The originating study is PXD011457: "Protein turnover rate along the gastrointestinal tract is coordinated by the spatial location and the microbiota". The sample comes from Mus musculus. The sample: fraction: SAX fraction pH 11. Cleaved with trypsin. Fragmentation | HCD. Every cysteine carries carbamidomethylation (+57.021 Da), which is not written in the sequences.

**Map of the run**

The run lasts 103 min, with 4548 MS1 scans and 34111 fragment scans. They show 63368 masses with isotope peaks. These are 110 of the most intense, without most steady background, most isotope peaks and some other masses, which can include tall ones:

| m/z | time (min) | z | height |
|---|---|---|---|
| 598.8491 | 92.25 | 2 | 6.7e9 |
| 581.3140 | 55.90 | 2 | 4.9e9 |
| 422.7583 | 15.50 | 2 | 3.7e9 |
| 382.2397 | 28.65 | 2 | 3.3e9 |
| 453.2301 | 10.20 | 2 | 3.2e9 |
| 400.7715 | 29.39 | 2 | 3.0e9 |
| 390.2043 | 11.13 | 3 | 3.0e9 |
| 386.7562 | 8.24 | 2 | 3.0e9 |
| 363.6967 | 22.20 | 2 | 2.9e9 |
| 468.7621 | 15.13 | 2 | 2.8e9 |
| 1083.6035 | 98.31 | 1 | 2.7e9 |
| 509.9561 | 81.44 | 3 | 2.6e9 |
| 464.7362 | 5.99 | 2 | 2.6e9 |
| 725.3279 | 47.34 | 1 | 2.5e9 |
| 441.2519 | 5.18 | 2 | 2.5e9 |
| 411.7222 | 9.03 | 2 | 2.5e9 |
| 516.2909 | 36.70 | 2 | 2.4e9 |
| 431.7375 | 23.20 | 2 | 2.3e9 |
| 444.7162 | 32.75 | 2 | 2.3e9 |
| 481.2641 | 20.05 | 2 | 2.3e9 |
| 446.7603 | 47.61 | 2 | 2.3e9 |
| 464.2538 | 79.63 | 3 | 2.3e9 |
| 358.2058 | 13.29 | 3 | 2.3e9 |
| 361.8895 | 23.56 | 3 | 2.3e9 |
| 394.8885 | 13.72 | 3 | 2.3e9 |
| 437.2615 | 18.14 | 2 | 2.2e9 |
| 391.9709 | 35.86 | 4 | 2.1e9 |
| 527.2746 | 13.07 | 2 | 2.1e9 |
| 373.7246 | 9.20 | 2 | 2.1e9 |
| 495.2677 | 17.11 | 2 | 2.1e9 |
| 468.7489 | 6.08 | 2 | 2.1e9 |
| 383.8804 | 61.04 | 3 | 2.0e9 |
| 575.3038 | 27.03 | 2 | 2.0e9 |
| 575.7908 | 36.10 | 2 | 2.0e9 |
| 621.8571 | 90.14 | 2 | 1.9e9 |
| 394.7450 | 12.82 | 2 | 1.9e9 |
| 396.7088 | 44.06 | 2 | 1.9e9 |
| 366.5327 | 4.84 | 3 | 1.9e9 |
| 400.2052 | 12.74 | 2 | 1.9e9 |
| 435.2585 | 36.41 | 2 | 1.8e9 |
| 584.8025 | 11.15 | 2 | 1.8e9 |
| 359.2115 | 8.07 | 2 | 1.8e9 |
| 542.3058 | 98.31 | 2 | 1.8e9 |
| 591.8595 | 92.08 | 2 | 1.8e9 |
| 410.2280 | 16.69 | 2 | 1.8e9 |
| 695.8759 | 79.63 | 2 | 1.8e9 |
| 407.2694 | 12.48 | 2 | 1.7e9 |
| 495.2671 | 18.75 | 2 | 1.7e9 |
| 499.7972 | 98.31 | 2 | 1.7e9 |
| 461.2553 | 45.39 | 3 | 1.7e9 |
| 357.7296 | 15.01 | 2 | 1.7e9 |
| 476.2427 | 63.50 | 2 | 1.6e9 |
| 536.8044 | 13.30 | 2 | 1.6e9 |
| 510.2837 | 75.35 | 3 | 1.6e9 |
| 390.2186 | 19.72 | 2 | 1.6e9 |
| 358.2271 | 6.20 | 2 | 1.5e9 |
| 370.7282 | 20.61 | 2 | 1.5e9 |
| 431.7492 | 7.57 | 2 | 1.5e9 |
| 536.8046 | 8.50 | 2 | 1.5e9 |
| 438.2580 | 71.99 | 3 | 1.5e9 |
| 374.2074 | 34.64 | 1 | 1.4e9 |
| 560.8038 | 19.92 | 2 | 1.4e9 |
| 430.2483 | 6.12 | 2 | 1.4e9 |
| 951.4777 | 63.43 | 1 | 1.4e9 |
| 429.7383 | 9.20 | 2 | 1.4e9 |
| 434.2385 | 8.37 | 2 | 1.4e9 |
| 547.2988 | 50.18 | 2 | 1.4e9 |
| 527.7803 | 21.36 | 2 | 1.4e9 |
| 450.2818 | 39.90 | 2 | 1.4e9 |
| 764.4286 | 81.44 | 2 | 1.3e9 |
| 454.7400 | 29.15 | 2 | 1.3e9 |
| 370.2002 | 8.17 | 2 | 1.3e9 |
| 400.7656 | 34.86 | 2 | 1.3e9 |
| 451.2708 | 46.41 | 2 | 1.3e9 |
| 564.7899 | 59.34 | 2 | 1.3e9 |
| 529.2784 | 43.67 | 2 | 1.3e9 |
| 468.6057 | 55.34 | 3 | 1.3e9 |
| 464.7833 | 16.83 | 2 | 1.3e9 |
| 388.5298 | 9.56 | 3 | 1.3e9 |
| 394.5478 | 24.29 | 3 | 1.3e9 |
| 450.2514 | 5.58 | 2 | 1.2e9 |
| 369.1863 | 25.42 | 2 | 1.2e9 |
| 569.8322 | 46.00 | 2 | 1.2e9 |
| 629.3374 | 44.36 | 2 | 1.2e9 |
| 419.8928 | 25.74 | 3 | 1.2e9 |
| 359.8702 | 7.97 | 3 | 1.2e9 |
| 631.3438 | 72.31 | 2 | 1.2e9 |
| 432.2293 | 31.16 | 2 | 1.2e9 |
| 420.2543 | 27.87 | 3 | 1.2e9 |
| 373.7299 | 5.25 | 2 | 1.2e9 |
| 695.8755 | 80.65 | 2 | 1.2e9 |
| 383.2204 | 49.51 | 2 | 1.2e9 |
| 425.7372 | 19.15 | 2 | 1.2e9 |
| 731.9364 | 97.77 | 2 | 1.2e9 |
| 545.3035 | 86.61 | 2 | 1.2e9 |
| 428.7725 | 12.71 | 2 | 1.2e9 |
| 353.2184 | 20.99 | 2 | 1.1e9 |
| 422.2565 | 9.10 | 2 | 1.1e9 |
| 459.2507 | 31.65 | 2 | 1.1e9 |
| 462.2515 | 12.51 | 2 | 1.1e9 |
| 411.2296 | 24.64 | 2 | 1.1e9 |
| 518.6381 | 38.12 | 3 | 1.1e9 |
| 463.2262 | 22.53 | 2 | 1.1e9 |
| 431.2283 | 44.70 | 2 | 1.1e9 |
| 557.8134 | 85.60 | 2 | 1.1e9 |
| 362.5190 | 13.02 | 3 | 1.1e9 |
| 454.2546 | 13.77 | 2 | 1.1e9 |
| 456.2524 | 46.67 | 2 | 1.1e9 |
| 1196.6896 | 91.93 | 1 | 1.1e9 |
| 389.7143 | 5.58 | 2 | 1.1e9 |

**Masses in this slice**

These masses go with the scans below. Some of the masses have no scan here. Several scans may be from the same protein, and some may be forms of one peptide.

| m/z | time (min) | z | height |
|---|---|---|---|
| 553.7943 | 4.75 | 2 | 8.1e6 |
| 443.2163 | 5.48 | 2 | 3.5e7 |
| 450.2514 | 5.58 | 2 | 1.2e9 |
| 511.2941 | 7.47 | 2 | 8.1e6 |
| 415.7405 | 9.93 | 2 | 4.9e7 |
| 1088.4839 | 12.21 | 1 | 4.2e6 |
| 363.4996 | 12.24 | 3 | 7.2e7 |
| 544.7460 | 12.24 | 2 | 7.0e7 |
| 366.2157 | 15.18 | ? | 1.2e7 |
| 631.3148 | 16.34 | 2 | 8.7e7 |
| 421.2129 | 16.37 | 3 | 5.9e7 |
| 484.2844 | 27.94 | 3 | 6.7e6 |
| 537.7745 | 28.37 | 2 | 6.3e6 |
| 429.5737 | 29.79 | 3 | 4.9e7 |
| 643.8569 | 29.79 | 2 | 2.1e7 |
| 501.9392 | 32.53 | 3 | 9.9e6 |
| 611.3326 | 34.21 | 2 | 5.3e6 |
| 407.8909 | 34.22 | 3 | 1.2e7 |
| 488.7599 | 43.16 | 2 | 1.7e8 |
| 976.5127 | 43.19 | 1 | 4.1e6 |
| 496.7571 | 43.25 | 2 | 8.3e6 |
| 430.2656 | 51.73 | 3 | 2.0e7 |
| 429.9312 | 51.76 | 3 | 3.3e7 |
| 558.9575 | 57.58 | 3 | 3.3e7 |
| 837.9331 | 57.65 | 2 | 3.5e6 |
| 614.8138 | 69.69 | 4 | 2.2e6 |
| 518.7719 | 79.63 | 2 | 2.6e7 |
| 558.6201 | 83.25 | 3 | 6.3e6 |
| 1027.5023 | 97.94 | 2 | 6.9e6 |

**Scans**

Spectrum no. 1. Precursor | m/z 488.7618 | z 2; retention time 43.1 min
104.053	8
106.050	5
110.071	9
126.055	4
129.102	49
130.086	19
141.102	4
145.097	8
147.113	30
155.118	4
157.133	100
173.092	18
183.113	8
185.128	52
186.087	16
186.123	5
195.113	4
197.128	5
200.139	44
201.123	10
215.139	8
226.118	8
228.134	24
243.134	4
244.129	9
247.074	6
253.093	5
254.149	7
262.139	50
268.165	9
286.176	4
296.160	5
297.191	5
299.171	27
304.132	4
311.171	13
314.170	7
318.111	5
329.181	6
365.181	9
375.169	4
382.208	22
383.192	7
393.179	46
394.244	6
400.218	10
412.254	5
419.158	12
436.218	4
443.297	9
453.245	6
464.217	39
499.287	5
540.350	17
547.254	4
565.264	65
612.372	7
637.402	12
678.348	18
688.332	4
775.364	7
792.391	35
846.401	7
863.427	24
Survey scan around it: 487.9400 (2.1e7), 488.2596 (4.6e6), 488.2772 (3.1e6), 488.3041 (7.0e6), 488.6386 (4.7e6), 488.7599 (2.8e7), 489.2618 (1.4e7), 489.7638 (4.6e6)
Peptide candidates:
- LANITAMDK, 99%
Explained peaks: {"y1": 147.113, "y2": 262.139, "y3": 393.179, "y4": 464.217, "y5": 565.264, "y6": 678.348, "y7": 792.391, "y8": 863.427, "b2": 185.128, "b3": 299.171, "b4": 412.254, "y1-H2O": 129.102, "y1-NH3": 130.086, "y2-H2O": 244.129, "y3-H2O": 375.169, "y5-H2O": 547.254, "y7-NH3": 775.364, "y8-NH3": 846.401, "b4-H2O": 394.244, "a2": 157.133, "internal TA-CO": 145.097, "internal TA": 173.092, "internal AN": 186.087, "internal IT-H2O": 197.128, "internal NI-CO": 200.139, "internal IT": 215.139, "internal NI": 228.134, "internal MD": 247.074, "internal ITA-H2O": 268.165, "internal ITA": 286.176, "internal TAM": 304.132, "internal NIT-H2O": 311.171, "internal AMD": 318.111, "internal NIT": 329.181, "internal ANIT": 400.218, "internal TAMD": 419.158, "M immonium": 104.053}

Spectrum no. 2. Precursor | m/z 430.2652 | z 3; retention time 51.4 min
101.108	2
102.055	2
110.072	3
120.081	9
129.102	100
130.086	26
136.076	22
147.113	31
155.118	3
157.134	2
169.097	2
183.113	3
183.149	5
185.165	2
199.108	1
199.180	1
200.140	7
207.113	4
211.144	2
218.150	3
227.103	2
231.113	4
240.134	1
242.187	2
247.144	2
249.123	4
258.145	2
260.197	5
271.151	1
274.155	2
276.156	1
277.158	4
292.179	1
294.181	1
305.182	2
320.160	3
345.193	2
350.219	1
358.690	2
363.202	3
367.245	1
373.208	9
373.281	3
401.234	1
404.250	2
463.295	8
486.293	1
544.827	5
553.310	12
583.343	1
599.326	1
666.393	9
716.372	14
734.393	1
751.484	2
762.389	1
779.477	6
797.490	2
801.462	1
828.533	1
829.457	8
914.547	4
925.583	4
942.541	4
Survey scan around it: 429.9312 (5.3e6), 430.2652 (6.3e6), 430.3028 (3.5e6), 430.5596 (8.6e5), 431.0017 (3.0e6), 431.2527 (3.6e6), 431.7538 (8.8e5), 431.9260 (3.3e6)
Peptide candidates:
- AKYPIRADLLK as its M+1 isotope, 99%
Explained peaks: {"y1": 147.113, "y2": 260.197, "y3": 373.281, "y7": 828.533, "y8": 925.583, "y8²⁺": 463.295, "y9²⁺": 544.827, "b2": 200.140, "b3": 363.202, "y1-H2O": 129.102, "y1-NH3": 130.086, "y2-H2O": 242.187, "b2-NH3": 183.113, "b3-H2O": 345.193, "internal PIR": 367.245, "internal PIRAD": 553.310, "internal PIRADL": 666.393, "K immonium": 101.108, "Y immonium": 136.076}

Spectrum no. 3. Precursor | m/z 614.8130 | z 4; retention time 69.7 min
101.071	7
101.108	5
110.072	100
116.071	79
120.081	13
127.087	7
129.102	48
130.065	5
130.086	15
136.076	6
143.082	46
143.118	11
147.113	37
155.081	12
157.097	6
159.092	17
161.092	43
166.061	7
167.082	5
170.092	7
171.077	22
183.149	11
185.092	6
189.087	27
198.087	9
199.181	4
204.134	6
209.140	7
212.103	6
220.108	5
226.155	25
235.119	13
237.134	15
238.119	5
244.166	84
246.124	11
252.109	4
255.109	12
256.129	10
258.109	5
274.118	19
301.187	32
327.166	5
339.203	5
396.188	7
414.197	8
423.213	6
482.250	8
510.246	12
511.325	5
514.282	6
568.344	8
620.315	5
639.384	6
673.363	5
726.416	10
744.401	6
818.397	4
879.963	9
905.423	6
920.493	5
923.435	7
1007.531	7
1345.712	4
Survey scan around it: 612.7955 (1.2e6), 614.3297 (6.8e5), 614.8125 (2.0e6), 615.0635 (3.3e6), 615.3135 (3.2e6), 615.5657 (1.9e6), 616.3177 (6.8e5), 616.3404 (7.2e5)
Peptide candidates:
- STSWVHPGTASPIQSGHSAGPGLPK, 90%
Explained peaks: {"y1": 147.113, "y2": 244.166, "y5": 511.325, "y6": 568.344, "y7": 639.384, "y8": 726.416, "y10": 920.493, "y11": 1007.531, "y14": 1345.712, "y14²⁺": 673.363, "y19²⁺": 879.963, "b2": 189.087, "y1-H2O": 129.102, "y1-NH3": 130.086, "y2-H2O": 226.155, "b2-H2O": 171.077, "b3-H2O": 258.109, "a2": 161.092, "internal PG-CO": 127.087, "internal PG": 155.081, "internal SP-CO": 157.097, "internal SP-H2O": 167.082, "internal SP": 185.092, "internal VH-CO": 209.140, "internal GPG": 212.103, "internal HP": 235.119, "internal VH": 237.134, "internal PGT-H2O": 238.119, "internal SW-CO": 246.124, "internal PGT": 256.129, "internal SW": 274.118, "internal PGTA": 327.166, "internal PIQ": 339.203, "internal PGTAS": 414.197, "internal WVH": 423.213, "internal SWVH": 510.246, "internal PIQSGH": 620.315, "Q immonium": 101.071, "K immonium": 101.108, "H immonium": 110.072, "W immonium": 159.092}

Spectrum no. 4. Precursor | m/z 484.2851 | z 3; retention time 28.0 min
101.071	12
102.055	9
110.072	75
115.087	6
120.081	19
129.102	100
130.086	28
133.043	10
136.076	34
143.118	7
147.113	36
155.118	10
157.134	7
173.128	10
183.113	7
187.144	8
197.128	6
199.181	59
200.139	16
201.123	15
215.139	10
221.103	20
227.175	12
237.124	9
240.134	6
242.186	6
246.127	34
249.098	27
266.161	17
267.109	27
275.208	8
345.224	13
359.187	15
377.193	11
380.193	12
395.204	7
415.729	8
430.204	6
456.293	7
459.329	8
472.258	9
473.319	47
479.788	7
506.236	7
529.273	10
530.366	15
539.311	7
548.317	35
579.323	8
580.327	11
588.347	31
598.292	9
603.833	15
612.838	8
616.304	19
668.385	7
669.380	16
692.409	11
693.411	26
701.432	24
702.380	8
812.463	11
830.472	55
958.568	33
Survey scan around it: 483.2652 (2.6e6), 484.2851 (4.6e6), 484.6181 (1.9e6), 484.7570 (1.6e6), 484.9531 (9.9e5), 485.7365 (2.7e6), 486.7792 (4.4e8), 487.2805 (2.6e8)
Peptide candidates:
- LLEHKEIDGRLK, 99%
Explained peaks: {"y1": 147.113, "y4": 473.319, "y5": 588.347, "y6": 701.432, "y7": 830.472, "y8": 958.568, "y8²⁺": 479.788, "y9²⁺": 548.317, "y10²⁺": 612.838, "y11²⁺": 669.380, "b2": 227.175, "y1-H2O": 129.102, "y1-NH3": 130.086, "y2-H2O": 242.186, "y3-NH3²⁺": 200.139, "y4-NH3": 456.293, "y7-H2O": 812.463, "y9-H2O²⁺": 539.311, "y10-H2O²⁺": 603.833, "a2": 199.181, "internal EH-H2O": 249.098, "internal HK": 266.161, "internal EH": 267.109, "internal EHK-H2O": 377.193, "internal LEH": 380.193, "internal EHK": 395.204, "E immonium": 102.055, "H immonium": 110.072}

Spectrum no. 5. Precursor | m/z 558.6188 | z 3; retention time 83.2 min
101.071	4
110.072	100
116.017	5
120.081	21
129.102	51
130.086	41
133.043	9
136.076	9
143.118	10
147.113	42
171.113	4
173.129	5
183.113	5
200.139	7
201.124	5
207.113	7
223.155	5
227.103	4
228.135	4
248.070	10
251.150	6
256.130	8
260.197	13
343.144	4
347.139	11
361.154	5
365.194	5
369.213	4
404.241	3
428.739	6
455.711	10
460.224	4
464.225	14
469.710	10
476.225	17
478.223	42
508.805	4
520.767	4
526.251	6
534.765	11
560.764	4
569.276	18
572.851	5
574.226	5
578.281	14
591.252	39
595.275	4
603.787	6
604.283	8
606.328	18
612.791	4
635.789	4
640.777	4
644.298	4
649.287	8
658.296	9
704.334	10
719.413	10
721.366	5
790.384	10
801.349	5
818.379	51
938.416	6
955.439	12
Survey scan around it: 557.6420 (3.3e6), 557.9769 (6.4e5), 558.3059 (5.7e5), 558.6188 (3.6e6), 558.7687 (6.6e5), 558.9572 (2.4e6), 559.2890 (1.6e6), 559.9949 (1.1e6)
Peptide candidates:
- RFGDDLNHISCVIK, 99%
Explained peaks: {"y1": 147.113, "y2": 260.197, "y5": 606.328, "y6": 719.413, "y7²⁺": 428.739, "b4": 476.225, "b5": 591.252, "b6": 704.334, "b7": 818.379, "b8": 955.439, "b8²⁺": 478.223, "b9²⁺": 534.765, "b10²⁺": 578.281, "b11²⁺": 658.296, "y1-H2O": 129.102, "y1-NH3": 130.086, "b5-NH3": 574.226, "b7-NH3": 801.349, "b8-NH3": 938.416, "b8-NH3²⁺": 469.710, "b9-NH3²⁺": 526.251, "b10-H2O²⁺": 569.276, "b11-H2O²⁺": 649.287, "a7": 790.384, "internal IS-CO": 173.129, "internal IS-H2O": 183.113, "internal LN-CO": 200.139, "internal IS": 201.124, "internal HI-CO": 223.155, "internal LN": 228.135, "internal SC": 248.070, "internal HI": 251.150, "internal ISC-H2O": 343.144, "internal SCV": 347.139, "internal ISC": 361.154, "internal LNH": 365.194, "internal ISCV": 460.224, "H immonium": 110.072, "F immonium": 120.081, "C(cam) immonium": 133.043}

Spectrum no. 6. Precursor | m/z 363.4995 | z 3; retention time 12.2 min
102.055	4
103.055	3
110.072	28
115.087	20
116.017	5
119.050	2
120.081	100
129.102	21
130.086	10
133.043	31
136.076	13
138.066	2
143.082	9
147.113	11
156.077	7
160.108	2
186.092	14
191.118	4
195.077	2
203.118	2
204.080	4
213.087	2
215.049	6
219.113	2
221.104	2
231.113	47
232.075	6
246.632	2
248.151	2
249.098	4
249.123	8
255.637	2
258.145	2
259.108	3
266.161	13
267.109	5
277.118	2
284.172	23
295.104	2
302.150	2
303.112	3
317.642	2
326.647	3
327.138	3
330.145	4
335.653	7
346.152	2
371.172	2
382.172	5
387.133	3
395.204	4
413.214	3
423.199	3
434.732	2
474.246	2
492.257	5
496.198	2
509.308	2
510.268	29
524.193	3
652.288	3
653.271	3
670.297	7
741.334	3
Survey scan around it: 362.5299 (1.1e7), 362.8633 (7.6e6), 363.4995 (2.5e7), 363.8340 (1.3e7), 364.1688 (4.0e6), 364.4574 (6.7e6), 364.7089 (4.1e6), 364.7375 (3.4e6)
Peptide candidates:
- EFAACPEHK, 99%
Explained peaks: {"y1": 147.113, "y2": 284.172, "y3": 413.214, "y4": 510.268, "y4²⁺": 255.637, "y5": 670.297, "y5²⁺": 335.653, "y6": 741.334, "y6²⁺": 371.172, "b2": 277.118, "y1-H2O": 129.102, "y1-NH3": 130.086, "y2-H2O": 266.161, "y3-H2O": 395.204, "y4-H2O": 492.257, "y4-H2O²⁺": 246.632, "y5-H2O": 652.288, "y5-NH3": 653.271, "y5-H2O²⁺": 326.647, "y5-NH3²⁺": 327.138, "b2-H2O": 259.108, "b3-H2O": 330.145, "a1": 102.055, "a2": 249.123, "internal AA-CO": 115.087, "internal AA": 143.082, "internal FA-CO": 191.118, "internal AC-CO": 204.080, "internal FA": 219.113, "internal AC": 232.075, "internal EH-H2O": 249.098, "internal EH": 267.109, "internal AAC": 303.112, "internal CPE": 387.133, "internal CPEH": 524.193, "H immonium": 110.072, "F immonium": 120.081, "C(cam) immonium": 133.043}

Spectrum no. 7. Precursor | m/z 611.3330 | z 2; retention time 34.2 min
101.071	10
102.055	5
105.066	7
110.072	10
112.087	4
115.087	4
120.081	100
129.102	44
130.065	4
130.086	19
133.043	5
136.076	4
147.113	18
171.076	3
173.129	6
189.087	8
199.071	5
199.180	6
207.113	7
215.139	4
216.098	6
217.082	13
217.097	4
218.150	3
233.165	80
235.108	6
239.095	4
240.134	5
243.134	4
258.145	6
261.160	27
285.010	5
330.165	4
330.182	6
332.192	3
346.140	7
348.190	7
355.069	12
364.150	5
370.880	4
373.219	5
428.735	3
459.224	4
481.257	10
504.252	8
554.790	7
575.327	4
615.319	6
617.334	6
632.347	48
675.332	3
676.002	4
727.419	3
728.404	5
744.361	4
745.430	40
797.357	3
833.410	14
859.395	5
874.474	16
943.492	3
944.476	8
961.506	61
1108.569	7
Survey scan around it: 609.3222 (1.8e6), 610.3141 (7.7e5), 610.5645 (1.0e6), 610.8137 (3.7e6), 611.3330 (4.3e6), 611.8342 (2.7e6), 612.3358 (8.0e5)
Peptide candidates:
- LFSELGSRNAK, 99%
Explained peaks: {"y1": 147.113, "y2": 218.150, "y3": 332.192, "y5": 575.327, "y6": 632.347, "y7": 745.430, "y7²⁺": 373.219, "y8": 874.474, "y9": 961.506, "y9²⁺": 481.257, "y10": 1108.569, "y10²⁺": 554.790, "b2": 261.160, "b3": 348.190, "y1-H2O": 129.102, "y1-NH3": 130.086, "y6-NH3": 615.319, "y7-H2O": 727.419, "y7-NH3": 728.404, "y8-H2O²⁺": 428.735, "y9-H2O": 943.492, "y9-NH3": 944.476, "b3-H2O": 330.182, "b4-H2O": 459.224, "a2": 233.165, "internal SE-CO": 189.087, "internal SE-H2O": 199.071, "internal FS-CO": 207.113, "internal EL-CO": 215.139, "internal SE": 217.082, "internal FS-H2O": 217.097, "internal FS": 235.108, "internal LGS-H2O": 240.134, "internal EL": 243.134, "internal LGS": 258.145, "internal SEL": 330.165, "internal FSE-H2O": 346.140, "internal FSE": 364.150, "E immonium": 102.055, "R-NH3 immonium": 112.087, "F immonium": 120.081}

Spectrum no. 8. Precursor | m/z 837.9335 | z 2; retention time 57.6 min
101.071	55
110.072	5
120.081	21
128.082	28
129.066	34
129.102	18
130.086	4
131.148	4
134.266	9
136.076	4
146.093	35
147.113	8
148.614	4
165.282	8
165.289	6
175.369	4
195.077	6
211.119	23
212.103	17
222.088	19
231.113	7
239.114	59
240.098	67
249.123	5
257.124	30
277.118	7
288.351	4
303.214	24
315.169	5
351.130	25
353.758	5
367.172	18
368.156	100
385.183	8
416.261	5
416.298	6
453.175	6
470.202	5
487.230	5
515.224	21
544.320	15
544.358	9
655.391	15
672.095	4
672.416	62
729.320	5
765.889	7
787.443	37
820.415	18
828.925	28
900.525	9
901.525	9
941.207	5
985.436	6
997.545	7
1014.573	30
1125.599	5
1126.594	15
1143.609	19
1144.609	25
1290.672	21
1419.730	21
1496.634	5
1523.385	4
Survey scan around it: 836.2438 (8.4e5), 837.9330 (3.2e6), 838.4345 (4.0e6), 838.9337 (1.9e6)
Peptide candidates:
- QQQFENLDQQLRK, 99%
Explained peaks: {"y1": 147.113, "y2": 303.214, "y3": 416.298, "y4": 544.358, "y5": 672.416, "y6": 787.443, "y7": 900.525, "y8": 1014.573, "y9": 1143.609, "y10": 1290.672, "b2": 257.124, "b3": 385.183, "y1-H2O": 129.102, "y1-NH3": 130.086, "y5-NH3": 655.391, "y8-NH3": 997.545, "y9-H2O": 1125.599, "y9-NH3": 1126.594, "b2-H2O": 239.114, "b2-NH3": 240.098, "b3-H2O": 367.172, "b3-NH3": 368.156, "b4-NH3": 515.224, "b8-H2O": 985.436, "a1": 101.071, "prec-H2O²⁺": 828.925, "internal FE-CO": 249.123, "internal FE": 277.118, "F immonium": 120.081, "y7+i": 901.525, "y9+i": 1144.609}

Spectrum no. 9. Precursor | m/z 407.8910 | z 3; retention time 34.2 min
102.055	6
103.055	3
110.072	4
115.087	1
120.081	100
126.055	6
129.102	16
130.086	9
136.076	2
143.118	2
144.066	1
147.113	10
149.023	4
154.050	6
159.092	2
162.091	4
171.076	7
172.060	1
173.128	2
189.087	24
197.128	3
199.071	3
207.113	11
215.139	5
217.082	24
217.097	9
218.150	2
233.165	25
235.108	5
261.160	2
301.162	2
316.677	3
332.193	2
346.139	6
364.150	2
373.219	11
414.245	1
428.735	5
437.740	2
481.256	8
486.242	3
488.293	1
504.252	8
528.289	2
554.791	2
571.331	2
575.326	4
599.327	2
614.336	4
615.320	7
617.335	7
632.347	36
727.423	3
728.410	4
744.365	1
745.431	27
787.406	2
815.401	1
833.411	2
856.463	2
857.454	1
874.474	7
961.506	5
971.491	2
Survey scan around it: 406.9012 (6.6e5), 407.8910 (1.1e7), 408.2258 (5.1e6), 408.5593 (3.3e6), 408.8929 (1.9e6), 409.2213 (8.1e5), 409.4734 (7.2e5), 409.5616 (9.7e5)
Same neutral mass as scan 7, in a different charge state and at about the same time. Recurring here: that scan's y5, y6, y7, y7²⁺, y8, y9, y9²⁺ and y10²⁺.
Peptide candidates:
- LFSELGSRNAK, 99%
Explained peaks: {"y1": 147.113, "y2": 218.150, "y3": 332.193, "y4": 488.293, "y5": 575.326, "y6": 632.347, "y6²⁺": 316.677, "y7": 745.431, "y7²⁺": 373.219, "y8": 874.474, "y8²⁺": 437.740, "y9": 961.506, "y9²⁺": 481.256, "y10²⁺": 554.791, "b2": 261.160, "y1-H2O": 129.102, "y1-NH3": 130.086, "y6-H2O": 614.336, "y6-NH3": 615.320, "y7-H2O": 727.423, "y7-NH3": 728.410, "y8-H2O": 856.463, "y8-NH3": 857.454, "y8-H2O²⁺": 428.735, "a2": 233.165, "internal SE-CO": 189.087, "internal SE-H2O": 199.071, "internal FS-CO": 207.113, "internal SE": 217.082, "internal FS-H2O": 217.097, "internal FS": 235.108, "internal GSR": 301.162, "internal FSE-H2O": 346.139, "internal FSE": 364.150, "internal LGSR": 414.245, "E immonium": 102.055, "F immonium": 120.081}

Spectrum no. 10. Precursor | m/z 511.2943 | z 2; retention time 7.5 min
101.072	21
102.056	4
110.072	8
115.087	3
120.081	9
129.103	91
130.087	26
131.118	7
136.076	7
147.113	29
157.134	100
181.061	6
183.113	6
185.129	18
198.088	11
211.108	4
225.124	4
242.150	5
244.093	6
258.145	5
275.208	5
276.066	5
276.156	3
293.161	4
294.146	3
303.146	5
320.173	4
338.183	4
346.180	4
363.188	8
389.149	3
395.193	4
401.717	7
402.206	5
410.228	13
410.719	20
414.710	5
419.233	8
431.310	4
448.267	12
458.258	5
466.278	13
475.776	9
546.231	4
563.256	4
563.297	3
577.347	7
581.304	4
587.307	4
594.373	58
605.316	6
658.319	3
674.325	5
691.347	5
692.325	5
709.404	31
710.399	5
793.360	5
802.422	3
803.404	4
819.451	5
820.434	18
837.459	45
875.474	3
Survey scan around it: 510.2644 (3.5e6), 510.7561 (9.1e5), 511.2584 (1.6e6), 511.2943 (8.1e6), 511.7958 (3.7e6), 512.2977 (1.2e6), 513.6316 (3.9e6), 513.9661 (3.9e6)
Peptide candidates:
- ALQDYRKK, 99%
Explained peaks: {"y1": 147.113, "y2": 275.208, "y3": 431.310, "y4": 594.373, "y5": 709.404, "y6": 837.459, "y6²⁺": 419.233, "y7²⁺": 475.776, "b2": 185.129, "b7": 875.474, "y1-H2O": 129.103, "y1-NH3": 130.087, "y4-NH3": 577.347, "y6-H2O": 819.451, "y6-NH3": 820.434, "y6-H2O²⁺": 410.228, "y6-NH3²⁺": 410.719, "a2": 157.134, "internal LQ": 242.150, "internal QD": 244.093, "internal YR": 320.173, "internal YRK": 448.267, "internal QDYR": 563.256, "internal DYRK": 563.297, "Q immonium": 101.072, "Y immonium": 136.076}

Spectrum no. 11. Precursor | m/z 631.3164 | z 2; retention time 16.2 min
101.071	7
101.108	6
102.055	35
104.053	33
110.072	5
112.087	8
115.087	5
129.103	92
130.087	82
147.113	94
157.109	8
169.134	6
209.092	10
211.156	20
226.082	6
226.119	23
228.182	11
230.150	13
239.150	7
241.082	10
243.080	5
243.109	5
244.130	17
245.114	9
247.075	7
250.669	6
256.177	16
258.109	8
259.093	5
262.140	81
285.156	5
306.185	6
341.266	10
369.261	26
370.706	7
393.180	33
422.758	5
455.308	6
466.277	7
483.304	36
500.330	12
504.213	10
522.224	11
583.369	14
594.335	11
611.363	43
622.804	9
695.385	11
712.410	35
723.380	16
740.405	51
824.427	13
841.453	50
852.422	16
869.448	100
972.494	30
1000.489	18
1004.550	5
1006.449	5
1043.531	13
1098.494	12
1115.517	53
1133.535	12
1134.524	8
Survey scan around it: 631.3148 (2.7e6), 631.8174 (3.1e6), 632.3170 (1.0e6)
Peptide candidates:
- RVLNQEEMDK, 99%
Explained peaks: {"y1": 147.113, "y2": 262.140, "y3": 393.180, "y4": 522.224, "y8": 1006.449, "b2": 256.177, "b3": 369.261, "b4": 483.304, "b5": 611.363, "b5²⁺": 306.185, "b6": 740.405, "b6²⁺": 370.706, "b7": 869.448, "b8": 1000.489, "b9": 1115.517, "y1-H2O": 129.103, "y1-NH3": 130.087, "y2-H2O": 244.130, "y2-NH3": 245.114, "y4-H2O": 504.213, "b2-NH3": 239.150, "b4-NH3": 466.277, "b5-NH3": 594.335, "b6-NH3": 723.380, "b7-NH3": 852.422, "b9-NH3": 1098.494, "a2": 228.182, "a3": 341.266, "a4": 455.308, "a5": 583.369, "a6": 712.410, "a7": 841.453, "a8": 972.494, "prec-NH3²⁺": 622.804, "internal EE-H2O": 241.082, "internal NQ": 243.109, "internal MD": 247.075, "internal QE": 258.109, "internal EE": 259.093, "Q immonium": 101.071, "K immonium": 101.108, "E immonium": 102.055, "M immonium": 104.053, "R-NH3 immonium": 112.087}

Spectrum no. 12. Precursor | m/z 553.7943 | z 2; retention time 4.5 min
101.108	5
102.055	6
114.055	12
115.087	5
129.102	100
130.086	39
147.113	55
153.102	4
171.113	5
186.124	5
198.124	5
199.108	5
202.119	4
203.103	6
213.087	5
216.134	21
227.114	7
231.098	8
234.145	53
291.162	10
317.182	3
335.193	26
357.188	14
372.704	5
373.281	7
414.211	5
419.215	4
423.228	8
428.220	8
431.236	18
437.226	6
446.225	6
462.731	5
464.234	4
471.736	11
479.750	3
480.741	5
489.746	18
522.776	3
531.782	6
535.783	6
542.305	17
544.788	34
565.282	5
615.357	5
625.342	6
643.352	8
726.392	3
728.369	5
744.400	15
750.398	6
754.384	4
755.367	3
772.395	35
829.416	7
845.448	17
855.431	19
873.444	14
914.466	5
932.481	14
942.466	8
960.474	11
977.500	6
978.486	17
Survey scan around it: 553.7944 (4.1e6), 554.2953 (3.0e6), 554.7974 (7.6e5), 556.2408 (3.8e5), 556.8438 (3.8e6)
Peptide candidates:
- [Acetyl]-ASRGKTETSK, 99%
Explained peaks: {"y1": 147.113, "y2": 234.145, "y3": 335.193, "y4": 464.234, "y5": 565.282, "y7": 750.398, "b1": 114.055, "b3": 357.188, "b4": 414.211, "b5": 542.305, "b6": 643.352, "b7": 772.395, "b8": 873.444, "b8²⁺": 437.226, "b9": 960.474, "b9²⁺": 480.741, "y1-H2O": 129.102, "y1-NH3": 130.086, "y2-H2O": 216.134, "y3-H2O": 317.182, "y4-H2O": 446.225, "b6-H2O": 625.342, "b7-H2O": 754.384, "b7-NH3": 755.367, "b8-H2O": 855.431, "b8-H2O²⁺": 428.220, "b9-H2O": 942.466, "b9-H2O²⁺": 471.736, "a6": 615.357, "a7": 744.400, "a8": 845.448, "a9": 932.481, "prec-H2O²⁺": 544.788, "internal GK": 186.124, "internal TE-CO": 203.103, "internal TE-H2O": 213.087, "internal TE": 231.098, "K immonium": 101.108, "E immonium": 102.055}

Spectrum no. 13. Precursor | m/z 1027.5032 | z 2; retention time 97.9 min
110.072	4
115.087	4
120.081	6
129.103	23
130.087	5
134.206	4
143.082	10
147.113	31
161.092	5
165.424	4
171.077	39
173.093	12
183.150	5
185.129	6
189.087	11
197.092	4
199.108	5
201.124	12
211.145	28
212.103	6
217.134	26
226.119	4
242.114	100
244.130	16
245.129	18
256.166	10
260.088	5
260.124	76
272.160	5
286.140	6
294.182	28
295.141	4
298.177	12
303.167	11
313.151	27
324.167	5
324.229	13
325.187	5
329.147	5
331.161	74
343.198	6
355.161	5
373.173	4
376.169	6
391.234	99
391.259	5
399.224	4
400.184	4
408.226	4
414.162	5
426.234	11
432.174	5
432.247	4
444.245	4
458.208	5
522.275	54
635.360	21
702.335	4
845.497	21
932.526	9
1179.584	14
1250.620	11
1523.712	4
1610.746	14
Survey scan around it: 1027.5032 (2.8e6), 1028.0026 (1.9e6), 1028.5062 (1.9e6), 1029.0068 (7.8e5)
Peptide candidates:
- STAALSGDTASCSPIIMPFK, 99%
Explained peaks: {"y1": 147.113, "y2": 294.182, "y3": 391.234, "y4": 522.275, "y5": 635.360, "y7": 845.497, "y8": 932.526, "y10": 1179.584, "y11": 1250.620, "y14": 1523.712, "y15": 1610.746, "b2": 189.087, "b3": 260.124, "b4": 331.161, "b5": 444.245, "y1-H2O": 129.103, "y1-NH3": 130.087, "b2-H2O": 171.077, "b3-H2O": 242.114, "b4-H2O": 313.151, "b5-H2O": 426.234, "a2": 161.092, "a4": 303.167, "internal AA-CO": 115.087, "internal AA": 143.082, "internal TA": 173.093, "internal PI-CO": 183.150, "internal AL": 185.129, "internal LS": 201.124, "internal PI": 211.145, "internal PF-CO": 217.134, "internal TAA-H2O": 226.119, "internal TAA": 244.130, "internal PF": 245.129, "internal AAL": 256.166, "internal SGD": 260.088, "internal ALS": 272.160, "internal SPI": 298.177, "internal PII": 324.229, "internal AALS": 343.198, "internal LSGD": 373.173, "internal MPF": 376.169, "internal CSPI": 458.208, "F immonium": 120.081}

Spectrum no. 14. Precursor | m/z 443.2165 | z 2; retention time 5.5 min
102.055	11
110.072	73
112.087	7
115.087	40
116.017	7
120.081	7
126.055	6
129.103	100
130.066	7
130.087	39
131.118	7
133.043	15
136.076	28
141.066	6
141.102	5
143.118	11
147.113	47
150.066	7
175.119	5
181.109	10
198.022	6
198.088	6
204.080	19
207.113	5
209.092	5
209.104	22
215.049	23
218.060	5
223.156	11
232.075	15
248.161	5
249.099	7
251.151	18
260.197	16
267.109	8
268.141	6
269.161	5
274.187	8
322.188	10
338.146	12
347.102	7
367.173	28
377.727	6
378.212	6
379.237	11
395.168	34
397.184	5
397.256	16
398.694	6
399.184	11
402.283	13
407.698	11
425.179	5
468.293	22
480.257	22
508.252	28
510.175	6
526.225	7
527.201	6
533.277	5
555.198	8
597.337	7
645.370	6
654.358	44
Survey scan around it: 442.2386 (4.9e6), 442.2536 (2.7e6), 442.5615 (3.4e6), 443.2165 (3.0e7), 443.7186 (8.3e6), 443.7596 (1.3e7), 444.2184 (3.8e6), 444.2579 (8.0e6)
Peptide candidates:
- ACGEAHLK, 99%
Explained peaks: {"y1": 147.113, "y2": 260.197, "y3": 397.256, "y4": 468.293, "y5": 597.337, "y6": 654.358, "y7²⁺": 407.698, "b2": 232.075, "y1-H2O": 129.103, "y1-NH3": 130.087, "y7-H2O²⁺": 398.694, "y7-NH3²⁺": 399.184, "a2": 204.080, "internal AHL": 322.188, "internal EAH": 338.146, "internal CGE": 347.102, "internal GEAH": 395.168, "E immonium": 102.055, "H immonium": 110.072, "C(cam) immonium": 133.043}

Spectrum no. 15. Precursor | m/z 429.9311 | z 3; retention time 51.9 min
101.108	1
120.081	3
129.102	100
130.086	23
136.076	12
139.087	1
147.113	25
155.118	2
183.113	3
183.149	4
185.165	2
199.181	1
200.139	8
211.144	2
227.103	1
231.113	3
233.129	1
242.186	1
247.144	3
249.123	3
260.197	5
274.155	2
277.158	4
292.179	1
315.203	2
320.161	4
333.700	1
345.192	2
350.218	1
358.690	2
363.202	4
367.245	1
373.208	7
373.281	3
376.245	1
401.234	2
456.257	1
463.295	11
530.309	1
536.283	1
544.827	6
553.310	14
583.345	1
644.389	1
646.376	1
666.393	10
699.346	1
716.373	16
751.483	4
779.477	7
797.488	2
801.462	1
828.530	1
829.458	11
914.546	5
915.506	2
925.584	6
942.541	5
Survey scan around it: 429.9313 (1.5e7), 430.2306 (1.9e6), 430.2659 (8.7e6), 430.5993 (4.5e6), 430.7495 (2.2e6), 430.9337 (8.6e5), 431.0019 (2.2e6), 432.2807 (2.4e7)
Peptide candidates:
- AKYPIRADLLK, 99%
Explained peaks: {"y1": 147.113, "y2": 260.197, "y3": 373.281, "y7": 828.530, "y8": 925.584, "y8²⁺": 463.295, "y9²⁺": 544.827, "b2": 200.139, "b3": 363.202, "b8": 915.506, "y1-H2O": 129.102, "y1-NH3": 130.086, "y2-H2O": 242.186, "b2-NH3": 183.113, "b3-H2O": 345.192, "prec²⁺": 644.389, "internal PIR": 367.245, "internal IRAD": 456.257, "internal YPIR": 530.309, "internal PIRAD": 553.310, "internal PIRADL": 666.393, "K immonium": 101.108, "Y immonium": 136.076}

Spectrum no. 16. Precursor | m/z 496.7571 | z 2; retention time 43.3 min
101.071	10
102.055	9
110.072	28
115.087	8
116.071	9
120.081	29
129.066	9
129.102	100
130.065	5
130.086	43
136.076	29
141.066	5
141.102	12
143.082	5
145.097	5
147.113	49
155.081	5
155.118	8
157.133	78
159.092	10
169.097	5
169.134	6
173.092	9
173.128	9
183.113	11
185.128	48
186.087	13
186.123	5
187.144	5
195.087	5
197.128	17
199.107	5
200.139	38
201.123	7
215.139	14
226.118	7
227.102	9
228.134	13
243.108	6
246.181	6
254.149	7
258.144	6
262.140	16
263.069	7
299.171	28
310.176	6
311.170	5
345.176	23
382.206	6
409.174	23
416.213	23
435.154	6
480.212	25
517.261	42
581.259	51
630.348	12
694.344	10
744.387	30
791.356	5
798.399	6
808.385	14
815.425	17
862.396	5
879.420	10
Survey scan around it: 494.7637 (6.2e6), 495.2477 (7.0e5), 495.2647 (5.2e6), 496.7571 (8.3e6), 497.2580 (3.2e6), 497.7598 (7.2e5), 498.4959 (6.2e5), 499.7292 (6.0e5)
Against scan 1, this peptide measures about 15.99 Da heavier. The peaks in common include scan 1's b2, b3, y1 and y2. Shifted by that mass: that scan's y3 to 409.174, y4 to 480.212, y5 to 581.259, y6 to 694.344, y7 to 808.385.
Peptide candidates:
- LANITAM[Oxidation]DK, 99%
Explained peaks: {"y1": 147.113, "y2": 262.140, "y3": 409.174, "y4": 480.212, "y5": 581.259, "y6": 694.344, "y7": 808.385, "y8": 879.420, "b2": 185.128, "b3": 299.171, "y1-H2O": 129.102, "y1-NH3": 130.086, "y3-CH4SO": 345.176, "y4-CH4SO": 416.213, "y5-CH4SO": 517.261, "y6-CH4SO": 630.348, "y7-CH4SO": 744.387, "y7-NH3": 791.356, "y8-CH4SO": 815.425, "y8-NH3": 862.396, "a2": 157.133, "internal TAM[Oxidation]D": 435.154}

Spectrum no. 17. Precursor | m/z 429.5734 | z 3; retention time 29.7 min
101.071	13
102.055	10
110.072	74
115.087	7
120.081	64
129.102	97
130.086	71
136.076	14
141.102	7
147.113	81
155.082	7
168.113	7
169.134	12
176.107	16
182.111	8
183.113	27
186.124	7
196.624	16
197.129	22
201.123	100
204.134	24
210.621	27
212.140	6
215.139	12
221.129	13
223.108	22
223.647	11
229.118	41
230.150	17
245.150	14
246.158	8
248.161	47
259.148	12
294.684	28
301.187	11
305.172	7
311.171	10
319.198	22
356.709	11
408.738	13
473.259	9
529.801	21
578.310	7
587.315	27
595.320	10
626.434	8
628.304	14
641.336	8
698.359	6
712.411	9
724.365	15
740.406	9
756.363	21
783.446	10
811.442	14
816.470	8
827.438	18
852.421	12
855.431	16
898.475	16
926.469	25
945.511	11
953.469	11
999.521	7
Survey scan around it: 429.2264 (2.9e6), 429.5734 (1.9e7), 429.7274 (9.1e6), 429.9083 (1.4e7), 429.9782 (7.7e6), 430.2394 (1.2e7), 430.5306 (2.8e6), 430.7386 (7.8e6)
Peptide candidates:
- IDLENRQVATK, 99%
Explained peaks: {"y1": 147.113, "y2": 248.161, "y3": 319.198, "y7": 816.470, "y7²⁺": 408.738, "y8": 945.511, "y8²⁺": 473.259, "y9²⁺": 529.801, "y10²⁺": 587.315, "b2": 229.118, "y1-H2O": 129.102, "y1-NH3": 130.086, "y2-H2O": 230.150, "y3-H2O": 301.187, "y10-H2O²⁺": 578.310, "b6-NH3": 724.365, "b7-NH3": 852.421, "a2": 201.123, "Q immonium": 101.071, "E immonium": 102.055}

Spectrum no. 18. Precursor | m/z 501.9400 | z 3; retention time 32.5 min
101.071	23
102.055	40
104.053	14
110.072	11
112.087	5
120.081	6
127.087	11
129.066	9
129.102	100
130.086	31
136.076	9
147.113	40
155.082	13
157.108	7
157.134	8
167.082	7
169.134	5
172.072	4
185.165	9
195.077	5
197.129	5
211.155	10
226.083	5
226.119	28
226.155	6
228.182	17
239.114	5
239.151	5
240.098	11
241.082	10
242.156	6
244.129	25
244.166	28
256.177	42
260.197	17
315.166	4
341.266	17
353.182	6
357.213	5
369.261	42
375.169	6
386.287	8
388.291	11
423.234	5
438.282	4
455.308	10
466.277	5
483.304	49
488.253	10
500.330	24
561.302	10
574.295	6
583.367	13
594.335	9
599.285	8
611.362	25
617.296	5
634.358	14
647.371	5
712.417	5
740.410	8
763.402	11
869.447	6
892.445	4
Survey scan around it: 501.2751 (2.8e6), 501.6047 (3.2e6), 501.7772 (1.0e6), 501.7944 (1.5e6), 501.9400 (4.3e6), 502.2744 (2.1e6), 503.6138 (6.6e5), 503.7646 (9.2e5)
Peptide candidates:
- RVLNQEEMDKIK as its M+1 isotope, 99%
Explained peaks: {"y1": 147.113, "y2": 260.197, "y3": 388.291, "y5": 634.358, "y6": 763.402, "y7": 892.445, "b2": 256.177, "b3": 369.261, "b4": 483.304, "b4²⁺": 242.156, "b5": 611.362, "b6": 740.410, "b7": 869.447, "y1-H2O": 129.102, "y1-NH3": 130.086, "b2-NH3": 239.151, "b2-NH3²⁺": 120.081, "b4-NH3": 466.277, "b5-NH3": 594.335, "a2": 228.182, "a3": 341.266, "a4": 455.308, "a5": 583.367, "internal DK": 244.129, "internal DKI": 357.213, "internal MDK": 375.169, "internal MDKI": 488.253, "Q immonium": 101.071, "E immonium": 102.055, "M immonium": 104.053, "R-NH3 immonium": 112.087}

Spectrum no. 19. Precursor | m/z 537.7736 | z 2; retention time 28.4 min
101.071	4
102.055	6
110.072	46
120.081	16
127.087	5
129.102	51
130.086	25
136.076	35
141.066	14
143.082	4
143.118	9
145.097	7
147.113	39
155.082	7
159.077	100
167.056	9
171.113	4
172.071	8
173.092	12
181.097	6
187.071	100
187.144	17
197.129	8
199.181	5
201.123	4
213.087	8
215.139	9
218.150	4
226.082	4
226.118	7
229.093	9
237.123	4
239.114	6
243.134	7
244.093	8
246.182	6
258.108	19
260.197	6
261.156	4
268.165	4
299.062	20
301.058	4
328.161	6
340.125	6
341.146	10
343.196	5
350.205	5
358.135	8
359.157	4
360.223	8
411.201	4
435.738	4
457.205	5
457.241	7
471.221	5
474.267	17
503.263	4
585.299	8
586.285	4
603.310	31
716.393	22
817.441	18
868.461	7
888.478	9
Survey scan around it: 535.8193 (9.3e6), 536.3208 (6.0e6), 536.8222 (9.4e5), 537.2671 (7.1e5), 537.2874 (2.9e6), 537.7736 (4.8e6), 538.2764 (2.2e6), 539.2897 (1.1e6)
Peptide candidates:
- DAATLENNVK, 99%
Explained peaks: {"y1": 147.113, "y2": 246.182, "y3": 360.223, "y4": 474.267, "y5": 603.310, "y6": 716.393, "y7": 817.441, "y8": 888.478, "b2": 187.071, "b3": 258.108, "b4": 359.157, "y1-H2O": 129.102, "y1-NH3": 130.086, "y3-NH3": 343.196, "y4-NH3": 457.241, "y5-H2O": 585.299, "y5-NH3": 586.285, "y8-H2O²⁺": 435.738, "b4-H2O": 341.146, "a2": 159.077, "internal AA": 143.082, "internal AT-CO": 145.097, "internal AT-H2O": 155.082, "internal AT": 173.092, "internal TL-CO": 187.144, "internal TL-H2O": 197.129, "internal TL": 215.139, "internal EN-H2O": 226.082, "internal NN": 229.093, "internal LE": 243.134, "internal EN": 244.093, "internal NNV": 328.161, "internal ENN-H2O": 340.125, "internal ENN": 358.135, "internal ENNV": 457.205, "internal LENN": 471.221, "E immonium": 102.055}

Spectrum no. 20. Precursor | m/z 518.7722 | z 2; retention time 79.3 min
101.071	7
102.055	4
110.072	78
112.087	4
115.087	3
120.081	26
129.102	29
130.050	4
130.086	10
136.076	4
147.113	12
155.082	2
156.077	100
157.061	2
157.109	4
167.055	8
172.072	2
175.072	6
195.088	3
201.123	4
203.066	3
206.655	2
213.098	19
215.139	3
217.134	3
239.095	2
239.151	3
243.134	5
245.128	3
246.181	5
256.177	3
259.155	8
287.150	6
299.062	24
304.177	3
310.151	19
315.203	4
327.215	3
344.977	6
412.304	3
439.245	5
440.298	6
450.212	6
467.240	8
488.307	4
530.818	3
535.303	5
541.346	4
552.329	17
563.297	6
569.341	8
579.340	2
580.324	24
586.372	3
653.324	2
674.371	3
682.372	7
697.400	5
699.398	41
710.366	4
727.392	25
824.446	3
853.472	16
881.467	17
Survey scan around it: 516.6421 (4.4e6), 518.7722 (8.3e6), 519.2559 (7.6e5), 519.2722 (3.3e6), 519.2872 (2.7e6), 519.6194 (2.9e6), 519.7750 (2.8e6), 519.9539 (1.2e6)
Peptide candidates:
- RFYLFPGH, 99%
Explained peaks: {"y1": 156.077, "y2": 213.098, "y3": 310.151, "b2": 304.177, "b3": 467.240, "b4": 580.324, "b5": 727.392, "b6": 824.446, "b7": 881.467, "y2-H2O": 195.088, "b2-NH3": 287.150, "b3-NH3": 450.212, "b4-NH3": 563.297, "b5-NH3": 710.366, "a3": 439.245, "a4": 552.329, "a5": 699.398, "a7": 853.472, "internal PG": 155.082, "internal FP-CO": 217.134, "internal FP": 245.128, "H immonium": 110.072, "R-NH3 immonium": 112.087, "F immonium": 120.081, "Y immonium": 136.076}

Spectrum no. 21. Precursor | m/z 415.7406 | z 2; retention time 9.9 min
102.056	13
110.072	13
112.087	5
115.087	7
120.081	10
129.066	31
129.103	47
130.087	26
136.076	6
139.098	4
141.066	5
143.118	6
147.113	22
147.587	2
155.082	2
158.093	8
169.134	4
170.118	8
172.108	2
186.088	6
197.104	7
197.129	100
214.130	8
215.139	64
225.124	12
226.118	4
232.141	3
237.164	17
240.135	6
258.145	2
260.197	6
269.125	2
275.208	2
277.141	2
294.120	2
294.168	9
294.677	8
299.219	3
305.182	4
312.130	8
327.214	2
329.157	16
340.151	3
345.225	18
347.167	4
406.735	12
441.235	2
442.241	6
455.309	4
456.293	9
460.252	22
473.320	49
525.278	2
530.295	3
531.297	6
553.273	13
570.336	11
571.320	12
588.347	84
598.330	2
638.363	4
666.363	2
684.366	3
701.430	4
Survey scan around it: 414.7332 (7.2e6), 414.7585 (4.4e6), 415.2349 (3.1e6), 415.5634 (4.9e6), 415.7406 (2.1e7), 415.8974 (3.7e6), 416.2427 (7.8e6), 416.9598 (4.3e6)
Compared with scan 4, this peptide measures about 620.37 Da lighter. The peaks in common include scan 4's y1, y4, y5 and y6.
Peptide candidates:
- EIDGRLK, 99%
Explained peaks: {"y1": 147.113, "y2": 260.197, "y4": 473.320, "y4²⁺": 237.164, "y5": 588.347, "y5²⁺": 294.677, "y6": 701.430, "b6": 684.366, "y1-H2O": 129.103, "y1-NH3": 130.087, "y4-H2O": 455.309, "y4-NH3": 456.293, "y5-H2O": 570.336, "y5-NH3": 571.320, "b2-H2O": 225.124, "b3-H2O": 340.151, "b5-H2O": 553.273, "b5-H2O²⁺": 277.141, "b6-H2O": 666.363, "a1": 102.056, "a2": 215.139, "prec-H2O²⁺": 406.735, "internal GR": 214.130, "internal GRL": 327.214, "internal DGR": 329.157, "internal IDGR": 442.241, "R-NH3 immonium": 112.087}

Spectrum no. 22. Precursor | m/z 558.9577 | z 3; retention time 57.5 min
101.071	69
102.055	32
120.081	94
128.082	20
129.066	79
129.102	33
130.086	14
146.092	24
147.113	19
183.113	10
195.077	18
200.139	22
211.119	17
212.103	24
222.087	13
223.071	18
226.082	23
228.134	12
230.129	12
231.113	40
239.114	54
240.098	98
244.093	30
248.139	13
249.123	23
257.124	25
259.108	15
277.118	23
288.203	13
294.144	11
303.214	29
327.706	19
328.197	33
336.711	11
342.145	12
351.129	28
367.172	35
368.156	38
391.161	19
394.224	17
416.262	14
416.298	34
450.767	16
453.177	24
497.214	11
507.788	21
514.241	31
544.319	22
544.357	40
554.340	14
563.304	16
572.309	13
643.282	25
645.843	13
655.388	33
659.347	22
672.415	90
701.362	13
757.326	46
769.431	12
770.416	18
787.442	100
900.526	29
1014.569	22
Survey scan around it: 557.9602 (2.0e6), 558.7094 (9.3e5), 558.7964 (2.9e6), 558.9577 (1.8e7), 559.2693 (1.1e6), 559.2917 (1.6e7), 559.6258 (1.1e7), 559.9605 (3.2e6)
Same neutral mass as scan 8, in a different charge state and at about the same time. Shared peaks include that scan's y1, y2, y3, y4, y5, y6, y7 and y8.
Peptide candidates:
- QQQFENLDQQLRK, 99%
Explained peaks: {"y1": 147.113, "y2": 303.214, "y3": 416.298, "y4": 544.357, "y5": 672.415, "y5²⁺": 336.711, "y6": 787.442, "y6²⁺": 394.224, "y7": 900.526, "y7²⁺": 450.767, "y8": 1014.569, "y8²⁺": 507.788, "y9²⁺": 572.309, "y10²⁺": 645.843, "b2": 257.124, "y1-H2O": 129.102, "y1-NH3": 130.086, "y3-NH3²⁺": 200.139, "y5-NH3": 655.388, "y5-NH3²⁺": 328.197, "y6-H2O": 769.431, "y6-NH3": 770.416, "y9-H2O²⁺": 563.304, "y11-NH3²⁺": 701.362, "b2-H2O": 239.114, "b2-NH3": 240.098, "b3-H2O": 367.172, "b3-NH3": 368.156, "b4-H2O": 514.241, "b5-H2O": 643.282, "b6-H2O": 757.326, "a1": 101.071, "internal EN-H2O": 226.082, "internal NL": 228.134, "internal EN": 244.093, "internal FE-CO": 249.123, "internal FE-H2O": 259.108, "internal FE": 277.118, "internal FEN": 391.161, "E immonium": 102.055, "F immonium": 120.081}

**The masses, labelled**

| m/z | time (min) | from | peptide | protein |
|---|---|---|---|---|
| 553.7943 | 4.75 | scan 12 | [Acetyl]-ASRGKTETSK | Lzic |
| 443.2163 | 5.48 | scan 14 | ACGEAHLK | Dera |
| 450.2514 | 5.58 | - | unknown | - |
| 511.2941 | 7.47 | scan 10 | ALQDYRKK | Psmc6 |
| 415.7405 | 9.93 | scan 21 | EIDGRLK | Psmc6 |
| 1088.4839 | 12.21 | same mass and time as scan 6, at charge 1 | EFAACPEHK | Casp1 |
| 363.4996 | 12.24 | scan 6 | EFAACPEHK | Casp1 |
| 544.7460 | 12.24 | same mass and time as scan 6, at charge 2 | EFAACPEHK | Casp1 |
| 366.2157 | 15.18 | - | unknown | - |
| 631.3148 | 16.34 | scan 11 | RVLNQEEMDK | Casp1 |
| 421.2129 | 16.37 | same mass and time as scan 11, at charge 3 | RVLNQEEMDK | Casp1 |
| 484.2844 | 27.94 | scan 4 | LLEHKEIDGRLK | Psmc6 |
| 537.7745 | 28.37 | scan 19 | DAATLENNVK | Foxred1 |
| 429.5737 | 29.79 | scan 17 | IDLENRQVATK | Rab7a |
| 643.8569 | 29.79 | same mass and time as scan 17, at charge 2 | IDLENRQVATK | Rab7a |
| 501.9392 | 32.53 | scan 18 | RVLNQEEMDKIK as its M+1 isotope | Casp1 |
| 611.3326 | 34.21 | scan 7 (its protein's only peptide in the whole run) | LFSELGSRNAK | Fam3a (rests on one peptide) |
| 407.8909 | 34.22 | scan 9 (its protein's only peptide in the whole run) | LFSELGSRNAK | Fam3a (rests on one peptide) |
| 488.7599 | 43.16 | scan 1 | LANITAMDK | Casp1 |
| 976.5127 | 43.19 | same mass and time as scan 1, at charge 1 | LANITAMDK | Casp1 |
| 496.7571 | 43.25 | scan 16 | LANITAM[Oxidation]DK | Casp1 |
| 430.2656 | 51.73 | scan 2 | AKYPIRADLLK as its M+1 isotope | Dera |
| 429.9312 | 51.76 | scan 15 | AKYPIRADLLK | Dera |
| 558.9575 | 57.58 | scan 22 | QQQFENLDQQLRK | Snx2 |
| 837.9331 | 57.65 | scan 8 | QQQFENLDQQLRK | Snx2 |
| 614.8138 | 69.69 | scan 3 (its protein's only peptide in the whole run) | STSWVHPGTASPIQSGHSAGPGLPK | Plekha6 (rests on one peptide) |
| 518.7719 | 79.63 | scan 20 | RFYLFPGH | Casp1 |
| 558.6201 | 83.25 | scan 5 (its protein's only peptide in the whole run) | RFGDDLNHISCVIK | Bacc1 (rests on one peptide) |
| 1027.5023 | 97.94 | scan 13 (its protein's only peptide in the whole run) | STAALSGDTASCSPIIMPFK | Map7 (rests on one peptide) |

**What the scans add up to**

- Scans 1, 6, 11, 16, 18 and 20: 5 peptides of Caspase-1 (Casp1, P29452). These scans cover residues 33-53, 216-224 and 395-402 of its 402 residues.
- Scans 2, 14 and 15: 2 peptides of Deoxyribose-phosphate aldolase (Dera, Q91YP3). These scans cover residues 75-85 and 181-188 of its 318 residues.
- Scans 4, 10 and 21: 3 peptides of 26S proteasome regulatory subunit 10B (Psmc6, P62334). These scans cover residues 8-27 of its 389 residues.